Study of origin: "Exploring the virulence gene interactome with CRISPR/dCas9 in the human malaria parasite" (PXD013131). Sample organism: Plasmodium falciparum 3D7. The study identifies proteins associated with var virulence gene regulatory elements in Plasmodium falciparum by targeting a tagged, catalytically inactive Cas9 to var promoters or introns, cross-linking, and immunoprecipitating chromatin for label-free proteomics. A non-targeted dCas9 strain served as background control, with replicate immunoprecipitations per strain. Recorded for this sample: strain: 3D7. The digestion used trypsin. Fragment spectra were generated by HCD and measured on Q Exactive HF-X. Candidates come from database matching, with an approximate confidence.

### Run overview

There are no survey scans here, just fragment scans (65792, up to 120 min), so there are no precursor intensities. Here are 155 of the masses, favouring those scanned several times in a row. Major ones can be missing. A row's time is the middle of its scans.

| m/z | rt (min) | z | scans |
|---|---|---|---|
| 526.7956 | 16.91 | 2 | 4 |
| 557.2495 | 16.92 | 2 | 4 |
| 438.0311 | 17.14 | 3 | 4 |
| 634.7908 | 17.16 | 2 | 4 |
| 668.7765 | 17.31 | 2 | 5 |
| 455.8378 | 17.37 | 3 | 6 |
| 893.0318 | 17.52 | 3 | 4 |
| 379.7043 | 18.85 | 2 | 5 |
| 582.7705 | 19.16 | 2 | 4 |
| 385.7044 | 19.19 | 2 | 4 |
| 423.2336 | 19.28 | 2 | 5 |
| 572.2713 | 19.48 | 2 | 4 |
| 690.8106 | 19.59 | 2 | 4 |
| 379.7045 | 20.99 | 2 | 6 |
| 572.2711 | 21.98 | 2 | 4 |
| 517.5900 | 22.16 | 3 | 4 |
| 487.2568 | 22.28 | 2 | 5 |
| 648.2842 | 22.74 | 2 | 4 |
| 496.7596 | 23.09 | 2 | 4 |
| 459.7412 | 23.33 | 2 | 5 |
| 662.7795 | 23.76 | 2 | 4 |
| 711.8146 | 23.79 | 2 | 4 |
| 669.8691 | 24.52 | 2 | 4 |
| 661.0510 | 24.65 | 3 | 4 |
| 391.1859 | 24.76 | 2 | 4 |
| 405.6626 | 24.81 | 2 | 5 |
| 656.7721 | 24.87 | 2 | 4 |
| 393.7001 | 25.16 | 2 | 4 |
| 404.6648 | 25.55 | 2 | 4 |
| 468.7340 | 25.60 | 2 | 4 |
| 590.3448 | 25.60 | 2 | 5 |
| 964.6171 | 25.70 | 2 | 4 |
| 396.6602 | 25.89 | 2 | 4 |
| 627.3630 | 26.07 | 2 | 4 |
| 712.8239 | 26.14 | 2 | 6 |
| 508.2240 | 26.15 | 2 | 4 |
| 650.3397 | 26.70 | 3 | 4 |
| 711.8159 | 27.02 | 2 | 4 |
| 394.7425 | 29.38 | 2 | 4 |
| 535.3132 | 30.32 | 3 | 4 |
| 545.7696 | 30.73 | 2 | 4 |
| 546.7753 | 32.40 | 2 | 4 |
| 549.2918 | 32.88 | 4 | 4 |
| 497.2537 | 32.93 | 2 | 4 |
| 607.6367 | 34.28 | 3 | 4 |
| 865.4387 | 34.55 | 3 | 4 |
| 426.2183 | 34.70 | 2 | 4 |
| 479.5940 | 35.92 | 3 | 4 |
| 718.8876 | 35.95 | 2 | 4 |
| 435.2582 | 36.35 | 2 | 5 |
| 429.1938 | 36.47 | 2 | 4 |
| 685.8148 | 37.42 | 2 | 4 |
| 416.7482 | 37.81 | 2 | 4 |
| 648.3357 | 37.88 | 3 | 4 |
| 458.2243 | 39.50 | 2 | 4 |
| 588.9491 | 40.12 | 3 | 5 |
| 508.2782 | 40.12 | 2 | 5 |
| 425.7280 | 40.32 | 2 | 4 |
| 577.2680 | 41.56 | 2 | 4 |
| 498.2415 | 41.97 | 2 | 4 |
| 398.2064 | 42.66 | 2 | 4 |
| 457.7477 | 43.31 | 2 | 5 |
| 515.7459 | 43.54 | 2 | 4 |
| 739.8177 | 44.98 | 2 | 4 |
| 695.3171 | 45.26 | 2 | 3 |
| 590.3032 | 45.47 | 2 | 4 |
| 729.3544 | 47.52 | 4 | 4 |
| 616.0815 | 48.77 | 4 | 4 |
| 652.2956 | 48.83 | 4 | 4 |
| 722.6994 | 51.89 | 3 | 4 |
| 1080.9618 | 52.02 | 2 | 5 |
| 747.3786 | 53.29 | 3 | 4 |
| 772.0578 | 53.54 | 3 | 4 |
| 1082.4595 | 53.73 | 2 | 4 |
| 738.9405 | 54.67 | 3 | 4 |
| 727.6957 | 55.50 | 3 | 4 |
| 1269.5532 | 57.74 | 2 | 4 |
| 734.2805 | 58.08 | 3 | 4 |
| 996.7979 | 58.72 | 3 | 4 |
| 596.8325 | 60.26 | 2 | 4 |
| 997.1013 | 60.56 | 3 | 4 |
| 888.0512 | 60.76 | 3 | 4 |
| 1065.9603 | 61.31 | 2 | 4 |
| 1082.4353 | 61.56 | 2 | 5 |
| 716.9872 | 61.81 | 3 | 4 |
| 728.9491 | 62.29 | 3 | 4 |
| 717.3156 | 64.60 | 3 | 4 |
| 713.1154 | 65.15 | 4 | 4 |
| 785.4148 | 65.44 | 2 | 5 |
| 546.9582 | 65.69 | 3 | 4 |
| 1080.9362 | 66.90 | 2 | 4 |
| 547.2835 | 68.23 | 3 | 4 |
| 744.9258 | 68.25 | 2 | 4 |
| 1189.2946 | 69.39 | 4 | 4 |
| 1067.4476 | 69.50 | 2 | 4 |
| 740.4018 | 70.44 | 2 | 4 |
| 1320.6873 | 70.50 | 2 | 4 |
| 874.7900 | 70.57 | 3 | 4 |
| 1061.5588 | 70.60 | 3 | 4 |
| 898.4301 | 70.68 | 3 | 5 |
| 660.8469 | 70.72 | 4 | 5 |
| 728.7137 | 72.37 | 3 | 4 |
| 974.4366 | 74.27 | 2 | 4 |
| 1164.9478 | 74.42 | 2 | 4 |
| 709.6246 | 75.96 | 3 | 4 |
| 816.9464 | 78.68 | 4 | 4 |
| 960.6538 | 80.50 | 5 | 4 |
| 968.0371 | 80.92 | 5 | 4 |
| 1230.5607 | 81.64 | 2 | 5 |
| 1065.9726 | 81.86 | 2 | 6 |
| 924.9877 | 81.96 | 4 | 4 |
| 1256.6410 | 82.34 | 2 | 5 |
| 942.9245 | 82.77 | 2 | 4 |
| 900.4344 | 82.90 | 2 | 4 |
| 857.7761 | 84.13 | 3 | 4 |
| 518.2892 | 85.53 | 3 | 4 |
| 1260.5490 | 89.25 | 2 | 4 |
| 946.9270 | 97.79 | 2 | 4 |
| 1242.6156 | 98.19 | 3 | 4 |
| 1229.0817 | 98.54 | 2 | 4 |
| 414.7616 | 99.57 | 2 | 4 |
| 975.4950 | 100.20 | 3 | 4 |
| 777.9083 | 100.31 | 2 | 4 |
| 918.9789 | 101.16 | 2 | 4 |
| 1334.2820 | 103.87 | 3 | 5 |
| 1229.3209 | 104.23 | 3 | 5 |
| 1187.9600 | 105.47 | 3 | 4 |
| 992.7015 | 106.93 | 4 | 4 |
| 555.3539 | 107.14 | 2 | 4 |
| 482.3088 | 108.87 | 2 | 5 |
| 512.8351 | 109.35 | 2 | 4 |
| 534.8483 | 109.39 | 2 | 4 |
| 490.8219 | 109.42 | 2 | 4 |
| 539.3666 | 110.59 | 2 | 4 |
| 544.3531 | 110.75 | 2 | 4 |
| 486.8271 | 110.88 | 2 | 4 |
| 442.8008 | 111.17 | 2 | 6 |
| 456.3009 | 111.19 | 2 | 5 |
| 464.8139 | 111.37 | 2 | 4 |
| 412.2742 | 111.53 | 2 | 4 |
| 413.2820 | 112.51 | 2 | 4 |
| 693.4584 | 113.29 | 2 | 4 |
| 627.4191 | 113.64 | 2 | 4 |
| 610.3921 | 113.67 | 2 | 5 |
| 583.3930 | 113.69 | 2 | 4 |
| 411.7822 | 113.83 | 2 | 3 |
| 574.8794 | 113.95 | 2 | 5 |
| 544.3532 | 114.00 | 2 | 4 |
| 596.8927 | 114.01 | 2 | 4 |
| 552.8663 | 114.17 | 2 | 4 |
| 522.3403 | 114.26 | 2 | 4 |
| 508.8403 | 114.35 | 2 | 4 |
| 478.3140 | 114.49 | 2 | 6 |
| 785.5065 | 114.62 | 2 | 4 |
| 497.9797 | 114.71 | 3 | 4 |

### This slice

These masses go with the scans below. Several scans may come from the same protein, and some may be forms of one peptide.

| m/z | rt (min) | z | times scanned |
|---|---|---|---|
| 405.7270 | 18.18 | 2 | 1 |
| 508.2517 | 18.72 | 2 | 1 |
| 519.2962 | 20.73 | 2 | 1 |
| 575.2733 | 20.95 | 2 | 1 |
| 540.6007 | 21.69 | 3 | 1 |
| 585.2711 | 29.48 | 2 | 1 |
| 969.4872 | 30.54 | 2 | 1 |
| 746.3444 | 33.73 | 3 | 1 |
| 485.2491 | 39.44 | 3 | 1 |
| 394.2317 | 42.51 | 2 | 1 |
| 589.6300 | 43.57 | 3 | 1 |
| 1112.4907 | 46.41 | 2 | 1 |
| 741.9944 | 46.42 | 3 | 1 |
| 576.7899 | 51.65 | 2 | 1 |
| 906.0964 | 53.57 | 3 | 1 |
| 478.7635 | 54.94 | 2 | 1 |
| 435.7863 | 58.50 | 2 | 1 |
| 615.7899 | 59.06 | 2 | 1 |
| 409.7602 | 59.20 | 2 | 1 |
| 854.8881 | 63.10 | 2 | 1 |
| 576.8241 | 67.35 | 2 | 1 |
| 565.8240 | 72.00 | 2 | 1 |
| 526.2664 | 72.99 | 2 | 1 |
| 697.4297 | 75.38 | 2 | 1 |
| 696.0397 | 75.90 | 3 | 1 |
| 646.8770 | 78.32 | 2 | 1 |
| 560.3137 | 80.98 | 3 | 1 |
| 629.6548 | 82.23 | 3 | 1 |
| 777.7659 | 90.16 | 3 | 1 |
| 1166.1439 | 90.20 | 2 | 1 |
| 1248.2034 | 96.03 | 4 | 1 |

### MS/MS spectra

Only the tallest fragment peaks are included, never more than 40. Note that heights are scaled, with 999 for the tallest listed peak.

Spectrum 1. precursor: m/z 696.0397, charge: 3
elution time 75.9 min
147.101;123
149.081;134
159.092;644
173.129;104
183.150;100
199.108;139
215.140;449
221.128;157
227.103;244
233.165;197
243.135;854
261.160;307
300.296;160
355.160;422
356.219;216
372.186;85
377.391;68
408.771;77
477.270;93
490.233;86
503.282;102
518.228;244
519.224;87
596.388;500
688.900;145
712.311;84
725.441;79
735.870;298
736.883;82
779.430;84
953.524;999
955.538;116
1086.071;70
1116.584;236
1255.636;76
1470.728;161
Annotation:
596.388 y5
725.441 y6
953.524 y8
477.270 y8 2+
1116.584 y9
1470.728 y12
735.870 y12 2+
243.135 b2
356.219 b3
503.282 b4
215.140 a2
199.108 internal PE-CO
227.103 internal PE
233.165 internal LF-CO
261.160 internal LF
355.160 internal PEQ
518.228 internal PEQY
Assignment: LELFLPEQYPMEPPKVR
Probability: 99%
Close rivals: -
Protein: Ubiquitin-conjugating enzyme E2 N, putative (PF3D7_0527100, Q8I3J4)

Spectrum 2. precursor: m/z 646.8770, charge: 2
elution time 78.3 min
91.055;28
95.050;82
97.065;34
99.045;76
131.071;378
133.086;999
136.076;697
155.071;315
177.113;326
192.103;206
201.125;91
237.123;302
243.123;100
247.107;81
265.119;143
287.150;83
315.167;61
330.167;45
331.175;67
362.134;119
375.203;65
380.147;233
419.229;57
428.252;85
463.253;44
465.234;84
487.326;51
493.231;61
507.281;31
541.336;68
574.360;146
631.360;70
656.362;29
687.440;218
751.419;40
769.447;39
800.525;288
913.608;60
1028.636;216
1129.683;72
Annotation:
487.326 y4
574.360 y5
687.440 y6
800.525 y7
913.608 y8
1028.636 y9
1129.683 y10
265.119 b2
380.147 b3
493.231 b4
247.107 b2-H2O
362.134 b3-H2O
237.123 a2
465.234 a4
201.125 internal IS
315.167 internal ISN
330.167 internal TDI
428.252 internal LISN
136.076 imm Y
Assignment: YTDILISNILK
Probability: 99%
Close rivals: -
Protein: Uncharacterized protein (PF3D7_1352400, A0A5K1K907)

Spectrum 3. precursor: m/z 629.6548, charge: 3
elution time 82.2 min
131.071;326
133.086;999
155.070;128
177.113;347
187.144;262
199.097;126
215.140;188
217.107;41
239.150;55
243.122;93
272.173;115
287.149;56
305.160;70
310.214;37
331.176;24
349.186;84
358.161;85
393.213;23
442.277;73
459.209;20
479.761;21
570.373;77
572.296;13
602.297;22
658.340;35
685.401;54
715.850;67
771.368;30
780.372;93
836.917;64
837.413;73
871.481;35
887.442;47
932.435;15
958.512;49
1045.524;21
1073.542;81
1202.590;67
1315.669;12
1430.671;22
Annotation:
272.173 y2
442.277 y4
570.373 y5
685.401 y6
871.481 y7
958.512 y8
479.761 y8 2+
1073.542 y9
1202.590 y10
1315.669 y11
658.340 y11 2+
715.850 y12 2+
780.372 y13 2+
836.917 y14 2+
887.442 y15 2+
215.140 b2
572.296 b5
771.368 y13-H2O 2+
310.214 b3-H2O
187.144 a2
358.161 internal LED
459.209 internal TLED
837.413 y14 2+ iso1
Assignment: ITLEDLEDSWDKGIPR
Probability: 99%
Close rivals: -
Protein: Pre-mRNA-processing-splicing factor 8, putative (PF3D7_0405400, Q8I1X5)

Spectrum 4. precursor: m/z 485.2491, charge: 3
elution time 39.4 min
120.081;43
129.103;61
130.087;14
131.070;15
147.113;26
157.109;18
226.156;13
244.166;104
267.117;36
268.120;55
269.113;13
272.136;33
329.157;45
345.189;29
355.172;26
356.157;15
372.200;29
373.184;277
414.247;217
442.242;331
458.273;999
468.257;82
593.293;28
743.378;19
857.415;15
Annotation:
147.113 y1
244.166 y2
593.293 y5
129.103 y1-H2O
130.087 y1-NH3
226.156 y2-H2O
120.081 imm F
Assignment: FKETNQLSFDPK
Probability: 90%
Close rivals: -
Protein: Glutamic acid-rich protein (PF3D7_1422700, Q8ILM6)

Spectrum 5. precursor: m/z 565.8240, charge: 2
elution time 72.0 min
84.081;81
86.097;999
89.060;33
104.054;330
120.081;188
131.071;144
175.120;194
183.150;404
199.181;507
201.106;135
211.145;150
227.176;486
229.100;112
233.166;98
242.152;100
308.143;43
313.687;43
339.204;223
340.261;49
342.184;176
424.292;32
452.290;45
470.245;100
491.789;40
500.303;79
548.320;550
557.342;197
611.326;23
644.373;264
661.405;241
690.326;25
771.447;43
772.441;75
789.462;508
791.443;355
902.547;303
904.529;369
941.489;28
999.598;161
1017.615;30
Annotation:
175.120 y1
548.320 y4
661.405 y5
789.462 y6
902.547 y7
999.598 y8
500.303 y8 2+
229.100 b2
342.184 b3
470.245 b4
644.373 y5-NH3
772.441 y6-NH3
491.789 y8-NH3 2+
201.106 a2
183.150 internal PI-CO
211.145 internal PI
242.152 internal IQ
339.204 internal PIQ
452.290 internal PIQI
86.097 imm L/I
104.054 imm M
Assignment: MPIQIPYLR
Probability: 99%
Close rivals: -
Protein: Plasmodium RESA N-terminal domain-containing protein (PF3D7_0831400, C0H4Z7)

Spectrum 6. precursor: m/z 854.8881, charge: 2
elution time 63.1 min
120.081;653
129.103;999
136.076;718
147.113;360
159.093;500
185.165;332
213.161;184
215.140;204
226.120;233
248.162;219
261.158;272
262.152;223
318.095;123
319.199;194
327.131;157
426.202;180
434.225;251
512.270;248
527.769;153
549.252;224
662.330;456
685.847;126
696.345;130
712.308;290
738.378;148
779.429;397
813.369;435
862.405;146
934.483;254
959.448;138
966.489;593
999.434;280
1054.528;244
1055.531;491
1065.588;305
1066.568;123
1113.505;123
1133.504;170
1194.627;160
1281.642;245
Annotation:
147.113 y1
261.158 y2
738.378 y6
966.489 y8
696.345 y12 2+
318.095 b3
129.103 y1-H2O
327.131 internal PDN
426.202 internal PDNV
136.076 imm Y
Assignment: SDDPDNVLDLNSYNK
Probability: 90%
Close rivals: -
Protein: NE-rich protein (PF3D7_0723800, Q8IBL5)

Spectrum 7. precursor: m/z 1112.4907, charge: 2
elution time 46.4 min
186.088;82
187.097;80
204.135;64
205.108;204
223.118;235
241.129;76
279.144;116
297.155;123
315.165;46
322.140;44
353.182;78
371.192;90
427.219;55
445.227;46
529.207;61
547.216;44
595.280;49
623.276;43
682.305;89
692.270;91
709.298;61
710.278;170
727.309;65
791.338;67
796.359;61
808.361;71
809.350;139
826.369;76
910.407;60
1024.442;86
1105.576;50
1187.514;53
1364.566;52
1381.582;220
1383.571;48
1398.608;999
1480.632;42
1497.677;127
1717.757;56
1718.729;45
Annotation:
204.135 y2
595.280 y5
682.305 y6
796.359 y7
910.407 y8
1024.442 y9
1187.514 y10
1398.608 y12
1497.677 y13
1717.757 y15
186.088 b2
727.309 b7
826.369 b8
1381.582 y12-NH3
1480.632 y13-NH3
547.216 b6-NH3
709.298 b7-H2O
710.278 b7-NH3
808.361 b8-H2O
809.350 b8-NH3
322.140 internal YGT
Assignment: ANYGTGYVPNYNNNSNNYGK
Probability: 99%
Close rivals: -
Protein: RNA helicase (PF3D7_1445900, Q8IL13)

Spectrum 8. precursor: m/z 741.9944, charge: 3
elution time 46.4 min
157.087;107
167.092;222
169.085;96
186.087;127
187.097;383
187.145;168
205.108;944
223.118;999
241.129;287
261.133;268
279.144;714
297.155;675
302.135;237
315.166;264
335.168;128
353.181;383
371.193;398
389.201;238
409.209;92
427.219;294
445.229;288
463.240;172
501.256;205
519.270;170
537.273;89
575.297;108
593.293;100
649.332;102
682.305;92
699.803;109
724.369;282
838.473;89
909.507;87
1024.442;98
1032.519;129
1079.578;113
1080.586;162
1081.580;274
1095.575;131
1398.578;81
The same neutral mass as scan 7, at another charge and at about the same time. Shared peaks include that scan's b2, y6, y9 and y12.
Annotation:
682.305 y6
1024.442 y9
1398.578 y12
699.803 y12 2+
186.087 b2
Assignment: ANYGTGYVPNYNNNSNNYGK
Probability: 60%
Close rivals: -
Protein: RNA helicase (PF3D7_1445900, Q8IL13), if the peptide is right

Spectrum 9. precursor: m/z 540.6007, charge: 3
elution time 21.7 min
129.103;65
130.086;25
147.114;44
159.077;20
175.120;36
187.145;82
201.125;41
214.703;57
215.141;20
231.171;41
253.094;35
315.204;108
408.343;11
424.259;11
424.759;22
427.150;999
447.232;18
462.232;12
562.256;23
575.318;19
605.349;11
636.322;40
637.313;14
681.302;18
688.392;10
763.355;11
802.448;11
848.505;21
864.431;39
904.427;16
Annotation:
147.114 y1
462.232 y4
575.318 y5
688.392 y6
802.448 y7
253.094 b2
681.302 b6
129.103 y1-H2O
130.086 y1-NH3
Assignment: HDISNNHNIINNSK
Probability: 90%
Close rivals: -
Protein: Glutamic acid-rich protein (PF3D7_1422700, Q8ILM6)

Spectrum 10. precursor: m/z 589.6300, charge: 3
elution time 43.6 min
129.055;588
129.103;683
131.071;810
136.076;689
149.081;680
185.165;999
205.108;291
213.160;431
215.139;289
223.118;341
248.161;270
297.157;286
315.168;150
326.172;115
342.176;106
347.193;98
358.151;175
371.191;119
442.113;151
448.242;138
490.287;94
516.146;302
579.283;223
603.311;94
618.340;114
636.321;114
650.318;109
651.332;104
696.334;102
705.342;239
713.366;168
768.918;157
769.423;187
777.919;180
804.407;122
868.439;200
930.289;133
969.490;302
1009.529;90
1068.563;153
Annotation:
248.161 y2
490.287 y4
618.340 y5
868.439 y7
969.490 y8
1068.563 y9
603.311 y10 2+
713.366 y12 2+
342.176 b3
129.103 y1-H2O
358.151 internal YGH
371.191 internal QEL
136.076 imm Y
Assignment: NNLYGHVTSYQELTK
Probability: 99%
Close rivals: -
Protein: DnaJ homolog subfamily C member 16 (PF3D7_1108700, Q8IIR6)

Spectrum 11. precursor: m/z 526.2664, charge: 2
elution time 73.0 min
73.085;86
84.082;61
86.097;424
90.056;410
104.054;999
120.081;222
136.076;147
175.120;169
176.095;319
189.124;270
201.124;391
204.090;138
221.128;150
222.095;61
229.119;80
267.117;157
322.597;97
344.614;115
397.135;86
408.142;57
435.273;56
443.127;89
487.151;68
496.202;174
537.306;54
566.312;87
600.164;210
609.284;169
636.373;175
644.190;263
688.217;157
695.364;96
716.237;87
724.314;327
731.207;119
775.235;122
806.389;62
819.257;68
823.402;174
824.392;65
Annotation:
175.120 y1
435.273 y3
566.312 y4
695.364 y5
229.119 b2
806.389 y6-NH3
201.124 a2
86.097 imm L/I
104.054 imm M
120.081 imm F
Assignment: DLQEMFLR
Probability: 99%
Close rivals: -
Protein: Glutamic acid-rich protein (PF3D7_1422700, Q8ILM6)

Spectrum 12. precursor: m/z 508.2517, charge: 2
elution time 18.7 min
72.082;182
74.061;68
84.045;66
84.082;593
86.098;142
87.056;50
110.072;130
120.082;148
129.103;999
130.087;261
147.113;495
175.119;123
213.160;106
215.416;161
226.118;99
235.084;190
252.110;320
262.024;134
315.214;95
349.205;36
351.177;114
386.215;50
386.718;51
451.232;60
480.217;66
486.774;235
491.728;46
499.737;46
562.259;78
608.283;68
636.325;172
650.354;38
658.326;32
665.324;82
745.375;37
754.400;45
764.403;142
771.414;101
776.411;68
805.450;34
Annotation:
147.113 y1
665.324 y5
764.403 y6
451.232 y7 2+
252.110 b2
351.177 b3
480.217 b4
608.283 b5
129.103 y1-H2O
130.087 y1-NH3
235.084 b2-NH3
87.056 a1
499.737 prec-NH3 2+
72.082 imm V
84.045 imm E-H2O
84.082 imm K-NH3
110.072 imm H
120.082 imm F
Assignment: NHVEQFNK
Probability: 99%
Close rivals: -
Protein: Glutathione peroxidase (PF3D7_1212000, Q8I5T2)

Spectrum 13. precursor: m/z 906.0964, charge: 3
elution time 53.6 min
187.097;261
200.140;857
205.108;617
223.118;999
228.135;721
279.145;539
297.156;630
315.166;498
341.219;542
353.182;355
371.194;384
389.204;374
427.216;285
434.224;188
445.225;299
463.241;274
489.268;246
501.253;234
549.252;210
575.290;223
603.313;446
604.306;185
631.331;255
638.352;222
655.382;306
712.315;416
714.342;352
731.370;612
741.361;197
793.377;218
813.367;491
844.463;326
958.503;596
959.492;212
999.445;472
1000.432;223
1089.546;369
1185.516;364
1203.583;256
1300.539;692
Annotation:
489.268 y4
603.313 y5
731.370 y6
844.463 y7
958.503 y8
1089.546 y9
1203.583 y10
228.135 b2
341.219 b3
655.382 b6
714.342 y6-NH3
638.352 b6-NH3
200.140 a2
297.156 internal TNV-H2O
315.166 internal TNV
Assignment: NLLTNVSSNNNNNNNMNIQNNVEK
Probability: 90%
Close rivals: -
Protein: Glutamic acid-rich protein (PF3D7_1422700, Q8ILM6)

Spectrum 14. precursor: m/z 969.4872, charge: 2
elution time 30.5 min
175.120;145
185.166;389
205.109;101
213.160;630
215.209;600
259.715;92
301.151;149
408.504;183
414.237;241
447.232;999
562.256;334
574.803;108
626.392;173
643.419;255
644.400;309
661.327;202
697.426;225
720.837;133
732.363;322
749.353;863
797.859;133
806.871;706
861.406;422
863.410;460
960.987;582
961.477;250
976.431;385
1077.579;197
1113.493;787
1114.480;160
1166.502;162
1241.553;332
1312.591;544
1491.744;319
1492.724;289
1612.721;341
Annotation: no ion series assigned
Assignment: no peptide assigned

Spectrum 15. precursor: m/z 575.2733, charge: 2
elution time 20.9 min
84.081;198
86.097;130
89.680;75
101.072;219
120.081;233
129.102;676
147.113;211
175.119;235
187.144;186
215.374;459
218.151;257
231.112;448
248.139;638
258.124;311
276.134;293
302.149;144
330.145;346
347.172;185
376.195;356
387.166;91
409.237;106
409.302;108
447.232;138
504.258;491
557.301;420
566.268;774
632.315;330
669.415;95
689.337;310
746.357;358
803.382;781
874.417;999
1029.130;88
Annotation:
175.119 y1
376.195 y4
447.232 y5
504.258 y6
632.315 y8
689.337 y9
746.357 y10
803.382 y11
874.417 y12
276.134 b2
347.172 b3
258.124 b2-H2O
330.145 b3-NH3
387.166 b4-NH3
101.072 a1
248.139 a2
566.268 prec-H2O 2+
120.081 imm F
Assignment: QFAGGGGAGASGGR
Probability: 99%
Close rivals: -
Protein: DnaJ homolog subfamily C member 16 (PF3D7_1108700, Q8IIR6)

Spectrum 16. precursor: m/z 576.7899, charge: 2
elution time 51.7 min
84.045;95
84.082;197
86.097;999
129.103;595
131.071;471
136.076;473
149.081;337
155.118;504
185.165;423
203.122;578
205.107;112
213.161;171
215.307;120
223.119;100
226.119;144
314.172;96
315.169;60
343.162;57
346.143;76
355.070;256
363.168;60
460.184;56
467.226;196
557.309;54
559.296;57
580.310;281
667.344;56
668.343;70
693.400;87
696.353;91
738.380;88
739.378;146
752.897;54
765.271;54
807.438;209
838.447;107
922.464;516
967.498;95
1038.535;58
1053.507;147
Annotation:
467.226 y3
580.310 y4
693.400 y5
807.438 y6
922.464 y7
1053.507 y8
346.143 b3
460.184 b4
668.343 b6-H2O
203.122 a2
343.162 internal DNL
84.045 imm E-H2O
86.097 imm L/I
136.076 imm Y
Assignment: VMDNLIYER
Probability: 99%
Close rivals: -
Protein: Uncharacterized protein (PF3D7_1128900, A0A143ZYW1)

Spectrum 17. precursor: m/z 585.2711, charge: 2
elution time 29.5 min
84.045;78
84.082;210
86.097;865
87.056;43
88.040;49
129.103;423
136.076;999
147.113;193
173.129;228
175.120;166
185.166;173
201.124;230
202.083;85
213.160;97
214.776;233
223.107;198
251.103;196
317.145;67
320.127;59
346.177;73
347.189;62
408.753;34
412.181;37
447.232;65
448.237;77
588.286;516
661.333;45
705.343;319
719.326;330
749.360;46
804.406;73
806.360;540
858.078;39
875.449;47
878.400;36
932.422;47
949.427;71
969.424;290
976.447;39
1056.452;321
Annotation:
175.120 y1
588.286 y5
719.326 y6
806.360 y7
969.424 y8
1056.452 y9
201.124 b2
346.177 b3-H2O
173.129 a2
223.107 internal SY-CO
251.103 internal SY
84.045 imm Q-NH3
86.097 imm L/I
87.056 imm N
136.076 imm Y
Assignment: ISYSMGNNQR
Probability: 99%
Close rivals: -
Protein: RNA helicase (PF3D7_1445900, Q8IL13)

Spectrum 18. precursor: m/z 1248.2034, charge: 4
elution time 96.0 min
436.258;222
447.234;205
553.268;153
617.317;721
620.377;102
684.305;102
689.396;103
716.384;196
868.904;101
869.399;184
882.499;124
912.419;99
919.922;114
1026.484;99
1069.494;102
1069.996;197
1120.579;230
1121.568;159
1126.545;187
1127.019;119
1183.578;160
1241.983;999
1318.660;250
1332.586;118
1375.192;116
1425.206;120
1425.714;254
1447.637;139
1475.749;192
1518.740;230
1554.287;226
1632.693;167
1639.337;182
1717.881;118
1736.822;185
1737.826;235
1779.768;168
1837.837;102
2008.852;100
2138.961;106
Annotation: no ion series assigned
Assignment: not identified

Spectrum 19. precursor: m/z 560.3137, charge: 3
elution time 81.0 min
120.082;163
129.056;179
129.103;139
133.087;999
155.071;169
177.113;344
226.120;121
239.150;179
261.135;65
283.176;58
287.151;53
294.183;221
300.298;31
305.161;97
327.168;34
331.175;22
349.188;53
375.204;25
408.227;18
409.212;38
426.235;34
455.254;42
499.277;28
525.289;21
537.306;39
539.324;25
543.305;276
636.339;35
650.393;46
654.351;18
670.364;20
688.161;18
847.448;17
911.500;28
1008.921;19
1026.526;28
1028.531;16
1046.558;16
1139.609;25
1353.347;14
Annotation:
294.183 y2
409.212 y3
537.306 y4
650.393 y5
911.500 y7
1026.526 y8
1139.609 y9
670.364 y11 2+
539.324 b5
1028.531 b9
129.103 y1-H2O
120.082 imm F
Assignment: IPQTVIDNFLKDFK isolated at M+1
Probability: 99%
Close rivals: -
Protein: Glutamic acid-rich protein (PF3D7_1422700, Q8ILM6)

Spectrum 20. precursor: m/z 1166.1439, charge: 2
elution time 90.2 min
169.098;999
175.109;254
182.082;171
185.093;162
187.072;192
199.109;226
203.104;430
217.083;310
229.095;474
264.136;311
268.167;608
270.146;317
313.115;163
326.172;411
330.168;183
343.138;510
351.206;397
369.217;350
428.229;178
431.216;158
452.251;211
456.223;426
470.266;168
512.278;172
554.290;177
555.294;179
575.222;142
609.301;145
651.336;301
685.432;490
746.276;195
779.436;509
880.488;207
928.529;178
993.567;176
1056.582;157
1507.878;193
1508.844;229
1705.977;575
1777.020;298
Annotation:
685.432 y7
928.529 y9
1056.582 y10
1507.878 y14
1705.977 y16
1777.020 y17
229.095 b2
343.138 b3
456.223 b4
555.294 b5
880.488 y17-NH3 2+
609.301 b6-NH3
428.229 a4
268.167 internal VAP
270.146 internal APT
369.217 internal VAPT
Assignment: NNNIVAPTPIQIQGWPIALSGK
Probability: 90%
Close rivals: -
Protein: RNA helicase (PF3D7_1445900, Q8IL13)

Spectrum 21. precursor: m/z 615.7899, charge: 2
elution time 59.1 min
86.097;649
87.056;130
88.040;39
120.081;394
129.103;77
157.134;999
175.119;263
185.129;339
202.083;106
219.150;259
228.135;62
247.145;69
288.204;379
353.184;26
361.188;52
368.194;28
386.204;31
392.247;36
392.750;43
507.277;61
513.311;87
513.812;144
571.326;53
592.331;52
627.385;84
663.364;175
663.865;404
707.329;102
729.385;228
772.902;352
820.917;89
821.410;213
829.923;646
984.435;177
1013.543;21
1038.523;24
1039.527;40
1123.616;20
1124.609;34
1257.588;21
Annotation:
175.119 y1
707.329 y5
984.435 y7
247.145 b2
361.188 b3
219.150 a2
87.056 imm N
120.081 imm F
Assignment: FVNYWNMTR
Probability: 98%
Close rivals: -
Protein: Phospholipid/glycerol acyltransferase domain-containing protein (PF3D7_1447700, Q8IKZ8)

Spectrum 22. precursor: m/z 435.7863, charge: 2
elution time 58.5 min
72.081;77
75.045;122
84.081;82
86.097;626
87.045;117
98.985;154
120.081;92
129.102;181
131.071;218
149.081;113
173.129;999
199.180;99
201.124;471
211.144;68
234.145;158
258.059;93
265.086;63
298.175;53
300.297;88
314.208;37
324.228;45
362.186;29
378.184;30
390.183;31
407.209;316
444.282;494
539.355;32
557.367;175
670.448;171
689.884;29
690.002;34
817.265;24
Annotation:
234.145 y2
444.282 y4
557.367 y5
670.448 y6
201.124 b2
314.208 b3
129.102 y1-H2O
539.355 y5-H2O
173.129 a2
211.144 internal LP
298.175 internal PLS
324.228 internal ILP
84.081 imm K-NH3
86.097 imm L/I
Assignment: SLILPLSK
Probability: 95%
Close rivals: -
Protein: Uncharacterized protein (PF3D7_0420600, A0A146LZZ4)

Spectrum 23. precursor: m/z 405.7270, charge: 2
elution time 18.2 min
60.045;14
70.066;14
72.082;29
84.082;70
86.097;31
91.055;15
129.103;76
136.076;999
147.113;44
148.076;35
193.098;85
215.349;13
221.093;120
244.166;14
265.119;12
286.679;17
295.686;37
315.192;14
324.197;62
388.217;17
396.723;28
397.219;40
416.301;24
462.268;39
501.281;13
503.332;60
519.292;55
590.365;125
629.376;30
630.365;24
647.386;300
Annotation:
147.113 y1
416.301 y3
503.332 y4
590.365 y5
295.686 y5 2+
647.386 y6
324.197 y6 2+
221.093 b2
129.103 y1-H2O
286.679 y5-H2O 2+
629.376 y6-H2O
630.365 y6-NH3
315.192 y6-H2O 2+
193.098 a2
396.723 prec-H2O 2+
397.219 prec-NH3 2+
60.045 imm S
84.082 imm K-NH3
86.097 imm L/I
136.076 imm Y
Assignment: YGSSLRK
Probability: 99%
Close rivals: -
Protein: Large ribosomal subunit protein eL43 (RPL37A, O96184)

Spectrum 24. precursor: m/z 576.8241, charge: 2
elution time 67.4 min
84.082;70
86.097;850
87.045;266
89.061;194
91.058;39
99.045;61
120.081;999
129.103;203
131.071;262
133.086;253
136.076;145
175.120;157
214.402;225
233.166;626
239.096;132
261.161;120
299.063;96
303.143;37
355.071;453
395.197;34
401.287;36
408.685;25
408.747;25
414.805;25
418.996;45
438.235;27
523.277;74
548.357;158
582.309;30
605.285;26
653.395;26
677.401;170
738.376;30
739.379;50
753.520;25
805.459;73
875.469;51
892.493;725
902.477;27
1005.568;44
Annotation:
175.120 y1
401.287 y3
548.357 y4
677.401 y5
805.459 y6
892.493 y7
1005.568 y8
261.161 b2
875.469 y7-NH3
438.235 y7-NH3 2+
233.166 a2
86.097 imm L/I
120.081 imm F
Assignment: FLSQEFILR
Probability: 99%
Close rivals: -
Protein: Uncharacterized protein (PF3D7_1352400, A0A5K1K907)

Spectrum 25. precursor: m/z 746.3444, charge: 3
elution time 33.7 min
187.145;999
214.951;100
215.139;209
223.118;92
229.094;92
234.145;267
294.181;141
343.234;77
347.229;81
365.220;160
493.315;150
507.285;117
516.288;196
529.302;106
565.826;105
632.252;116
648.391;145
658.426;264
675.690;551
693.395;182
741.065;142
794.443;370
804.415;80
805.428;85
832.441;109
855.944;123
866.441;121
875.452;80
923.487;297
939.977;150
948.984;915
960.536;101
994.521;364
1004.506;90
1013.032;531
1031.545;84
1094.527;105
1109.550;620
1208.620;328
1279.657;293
Annotation:
234.145 y2
347.229 y3
866.441 y7
1094.527 y9
Assignment: ADTNNINNASQNNQNNYISK
Probability: 60%
Close rivals: -
Protein: Uncharacterized protein (PF3D7_1036900, A0A143ZYL5), if the peptide is right

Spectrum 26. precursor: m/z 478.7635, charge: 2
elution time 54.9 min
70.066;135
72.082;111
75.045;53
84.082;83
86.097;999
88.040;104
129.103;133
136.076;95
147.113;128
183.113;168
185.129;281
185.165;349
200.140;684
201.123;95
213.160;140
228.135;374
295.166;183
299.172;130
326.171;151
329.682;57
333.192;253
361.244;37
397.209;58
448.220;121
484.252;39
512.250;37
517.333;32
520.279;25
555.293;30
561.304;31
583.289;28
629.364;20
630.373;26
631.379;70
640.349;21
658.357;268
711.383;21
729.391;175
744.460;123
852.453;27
Annotation:
147.113 y1
333.192 y2
448.220 y3
561.304 y4
658.357 y5
329.682 y5 2+
729.391 y6
228.135 b2
299.172 b3
129.103 y1-H2O
640.349 y5-H2O
711.383 y6-H2O
200.140 a2
185.129 internal LA
326.171 internal PID
397.209 internal APID
512.250 internal PIDW
70.066 imm P
84.082 imm K-NH3
86.097 imm L/I
88.040 imm D
Assignment: NLAPIDWK
Probability: 99%
Close rivals: -
Protein: RNA helicase (PF3D7_1445900, Q8IL13)

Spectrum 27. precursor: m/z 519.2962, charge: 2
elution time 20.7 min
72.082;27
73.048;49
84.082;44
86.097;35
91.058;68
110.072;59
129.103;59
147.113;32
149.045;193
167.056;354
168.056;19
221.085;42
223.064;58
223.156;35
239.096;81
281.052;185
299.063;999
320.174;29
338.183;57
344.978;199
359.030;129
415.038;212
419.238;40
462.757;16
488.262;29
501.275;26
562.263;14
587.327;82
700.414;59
Annotation:
488.262 y4
587.327 y5
700.414 y6
419.238 y7 2+
462.757 y8 2+
338.183 b3
320.174 b3-H2O
72.082 imm V
86.097 imm L/I
110.072 imm H
Assignment: LSHIVAQNR
Probability: 90%
Close rivals: -
Protein: DnaJ homolog subfamily C member 16 (PF3D7_1108700, Q8IIR6)

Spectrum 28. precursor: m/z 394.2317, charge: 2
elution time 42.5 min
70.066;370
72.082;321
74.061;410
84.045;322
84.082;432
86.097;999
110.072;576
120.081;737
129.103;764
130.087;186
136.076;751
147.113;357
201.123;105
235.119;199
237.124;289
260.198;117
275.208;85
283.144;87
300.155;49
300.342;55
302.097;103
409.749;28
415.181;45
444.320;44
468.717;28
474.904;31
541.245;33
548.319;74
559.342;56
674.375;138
Annotation:
147.113 y1
260.198 y2
444.320 y4
559.342 y5
674.375 y6
415.181 b4
129.103 y1-H2O
130.087 y1-NH3
201.123 a2
300.155 internal DAL
302.097 internal DDA
84.082 imm K-NH3
86.097 imm L/I
Assignment: LDDALLK
Probability: 99%
Close rivals: -
Protein: NE-rich protein (PF3D7_0723800, Q8IBL5)

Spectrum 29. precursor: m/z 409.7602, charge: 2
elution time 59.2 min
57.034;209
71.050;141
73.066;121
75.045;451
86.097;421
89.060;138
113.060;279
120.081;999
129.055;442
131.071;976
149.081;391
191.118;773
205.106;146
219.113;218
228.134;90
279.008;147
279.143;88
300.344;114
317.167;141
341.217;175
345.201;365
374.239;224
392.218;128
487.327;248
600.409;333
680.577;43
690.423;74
Annotation:
374.239 y3
487.327 y4
600.409 y5
219.113 b2
191.118 a2
228.134 internal IN
341.217 internal LIN
86.097 imm L/I
120.081 imm F
Assignment: AFLINLK
Probability: 85%
Close rivals: -
Protein: DNA polymerase delta small subunit, putative (PF3D7_0308000, O77321)

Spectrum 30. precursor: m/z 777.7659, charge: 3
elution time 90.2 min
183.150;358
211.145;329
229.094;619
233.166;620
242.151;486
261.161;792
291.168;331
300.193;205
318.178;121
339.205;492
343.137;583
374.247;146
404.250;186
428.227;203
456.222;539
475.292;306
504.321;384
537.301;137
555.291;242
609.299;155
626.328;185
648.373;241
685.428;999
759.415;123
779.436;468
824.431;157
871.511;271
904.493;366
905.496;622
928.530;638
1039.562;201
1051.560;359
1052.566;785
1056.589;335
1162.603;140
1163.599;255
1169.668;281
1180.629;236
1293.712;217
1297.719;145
Same neutral mass as scan 20, at another charge and at about the same time. Shared peaks include scan 20's b2, b3, b4, b5, y7, y9 and y10.
Annotation:
291.168 y3
404.250 y4
475.292 y5
685.428 y7
871.511 y8
928.530 y9
1056.589 y10
1169.668 y11
229.094 b2
343.137 b3
456.222 b4
555.291 b5
626.328 b6
824.431 b8
1039.562 y10-NH3
609.299 b6-NH3
428.227 a4
183.150 internal PI-CO
211.145 internal PI
242.151 internal IQ
339.205 internal PIQ
Assignment: NNNIVAPTPIQIQGWPIALSGK
Probability: 99%
Close rivals: -
Protein: RNA helicase (PF3D7_1445900, Q8IL13)

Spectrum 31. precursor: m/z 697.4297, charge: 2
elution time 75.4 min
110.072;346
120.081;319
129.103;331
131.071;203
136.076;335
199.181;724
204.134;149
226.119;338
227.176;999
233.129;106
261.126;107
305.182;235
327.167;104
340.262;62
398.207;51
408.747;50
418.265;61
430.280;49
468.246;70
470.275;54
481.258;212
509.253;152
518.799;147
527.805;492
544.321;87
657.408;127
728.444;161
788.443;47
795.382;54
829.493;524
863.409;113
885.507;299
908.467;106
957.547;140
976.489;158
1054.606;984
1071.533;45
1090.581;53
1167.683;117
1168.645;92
Annotation:
430.280 y4
544.321 y5
657.408 y6
728.444 y7
829.493 y8
957.547 y9
1054.606 y10
527.805 y10 2+
1167.683 y11
227.176 b2
340.262 b3
470.275 y9-H2O 2+
518.799 y10-H2O 2+
199.181 a2
226.119 internal PQ
327.167 internal PQT
398.207 internal PQTA
Assignment: IILPQTALNALAR
Probability: 99%
Close rivals: -
Protein: Ubiquitin fusion degradation protein 1, putative (PF3D7_1418000, Q8ILR6)

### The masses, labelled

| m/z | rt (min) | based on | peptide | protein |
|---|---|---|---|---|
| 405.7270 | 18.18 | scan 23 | YGSSLRK | RPL37A |
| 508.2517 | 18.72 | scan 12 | NHVEQFNK | Glutathione peroxidase (Q8I5T2) |
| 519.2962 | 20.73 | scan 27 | LSHIVAQNR | DnaJ homolog subfamily C member 16 (Q8IIR6) |
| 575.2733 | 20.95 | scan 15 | QFAGGGGAGASGGR | DnaJ homolog subfamily C member 16 (Q8IIR6) |
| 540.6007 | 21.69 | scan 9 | HDISNNHNIINNSK | Glutamic acid-rich protein (Q8ILM6) |
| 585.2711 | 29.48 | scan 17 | ISYSMGNNQR | RNA helicase (Q8IL13) |
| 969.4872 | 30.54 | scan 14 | no label | - |
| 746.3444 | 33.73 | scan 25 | ADTNNINNASQNNQNNYISK (uncertain) | Uncharacterized protein (A0A143ZYL5), if the peptide is right |
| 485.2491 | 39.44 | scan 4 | FKETNQLSFDPK | Glutamic acid-rich protein (Q8ILM6) |
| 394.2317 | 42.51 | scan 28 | LDDALLK | NE-rich protein (Q8IBL5) |
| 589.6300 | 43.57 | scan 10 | NNLYGHVTSYQELTK | DnaJ homolog subfamily C member 16 (Q8IIR6) |
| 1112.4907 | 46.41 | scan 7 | ANYGTGYVPNYNNNSNNYGK | RNA helicase (Q8IL13) |
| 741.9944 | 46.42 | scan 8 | ANYGTGYVPNYNNNSNNYGK (uncertain) | RNA helicase (Q8IL13), if the peptide is right |
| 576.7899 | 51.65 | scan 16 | VMDNLIYER | Uncharacterized protein (A0A143ZYW1) |
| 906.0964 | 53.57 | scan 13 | NLLTNVSSNNNNNNNMNIQNNVEK | Glutamic acid-rich protein (Q8ILM6) |
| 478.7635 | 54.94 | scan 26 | NLAPIDWK | RNA helicase (Q8IL13) |
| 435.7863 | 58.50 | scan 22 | SLILPLSK | Uncharacterized protein (A0A146LZZ4) |
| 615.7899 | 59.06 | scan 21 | FVNYWNMTR | Phospholipid/glycerol acyltransferase domain-containing protein (Q8IKZ8) |
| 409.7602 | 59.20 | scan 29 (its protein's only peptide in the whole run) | AFLINLK | DNA polymerase delta small subunit, putative (O77321) (rests on one peptide) |
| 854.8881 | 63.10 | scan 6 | SDDPDNVLDLNSYNK | NE-rich protein (Q8IBL5) |
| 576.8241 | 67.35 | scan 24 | FLSQEFILR | Uncharacterized protein (A0A5K1K907) |
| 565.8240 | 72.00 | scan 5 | MPIQIPYLR | Plasmodium RESA N-terminal domain-containing protein (C0H4Z7) |
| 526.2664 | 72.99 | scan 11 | DLQEMFLR | Glutamic acid-rich protein (Q8ILM6) |
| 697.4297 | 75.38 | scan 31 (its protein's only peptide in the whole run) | IILPQTALNALAR | Ubiquitin fusion degradation protein 1, putative (Q8ILR6) (rests on one peptide) |
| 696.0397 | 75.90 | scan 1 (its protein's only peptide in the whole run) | LELFLPEQYPMEPPKVR | Ubiquitin-conjugating enzyme E2 N, putative (Q8I3J4) (rests on one peptide) |
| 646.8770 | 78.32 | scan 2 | YTDILISNILK | Uncharacterized protein (A0A5K1K907) |
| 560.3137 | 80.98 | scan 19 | IPQTVIDNFLKDFK isolated at M+1 | Glutamic acid-rich protein (Q8ILM6) |
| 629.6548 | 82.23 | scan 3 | ITLEDLEDSWDKGIPR | Pre-mRNA-processing-splicing factor 8, putative (Q8I1X5) |
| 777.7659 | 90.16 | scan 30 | NNNIVAPTPIQIQGWPIALSGK | RNA helicase (Q8IL13) |
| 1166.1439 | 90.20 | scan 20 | NNNIVAPTPIQIQGWPIALSGK | RNA helicase (Q8IL13) |
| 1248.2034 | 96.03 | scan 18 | no label | - |

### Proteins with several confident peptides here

- Scans 2 and 24: 2 peptides of Uncharacterized protein (PF3D7_1352400, A0A5K1K907). These scans cover residues 295-303 and 478-488 of its 1594 residues.
- Scans 4, 9, 11, 13 and 19: 5 peptides of Glutamic acid-rich protein (PF3D7_1422700, Q8ILM6). These scans cover residues 105-128, 512-525, 572-579, 719-730 and 1172-1185 of its 1190 residues.
- Scans 6 and 28: 2 peptides of NE-rich protein (PF3D7_0723800, Q8IBL5). These scans cover residues 304-318 and 1384-1390 of its 2190 residues.
- Scans 7, 17, 20, 26 and 30: 4 peptides of RNA helicase (PF3D7_1445900, Q8IL13). These scans cover residues 38-65, 130-151 and 493-502 of its 527 residues. Scan 8 may belong here too.
- Scans 10, 15 and 27: 3 peptides of DnaJ homolog subfamily C member 16 (PF3D7_1108700, Q8IIR6). These scans cover residues 132-145, 382-390 and 393-407 of its 540 residues.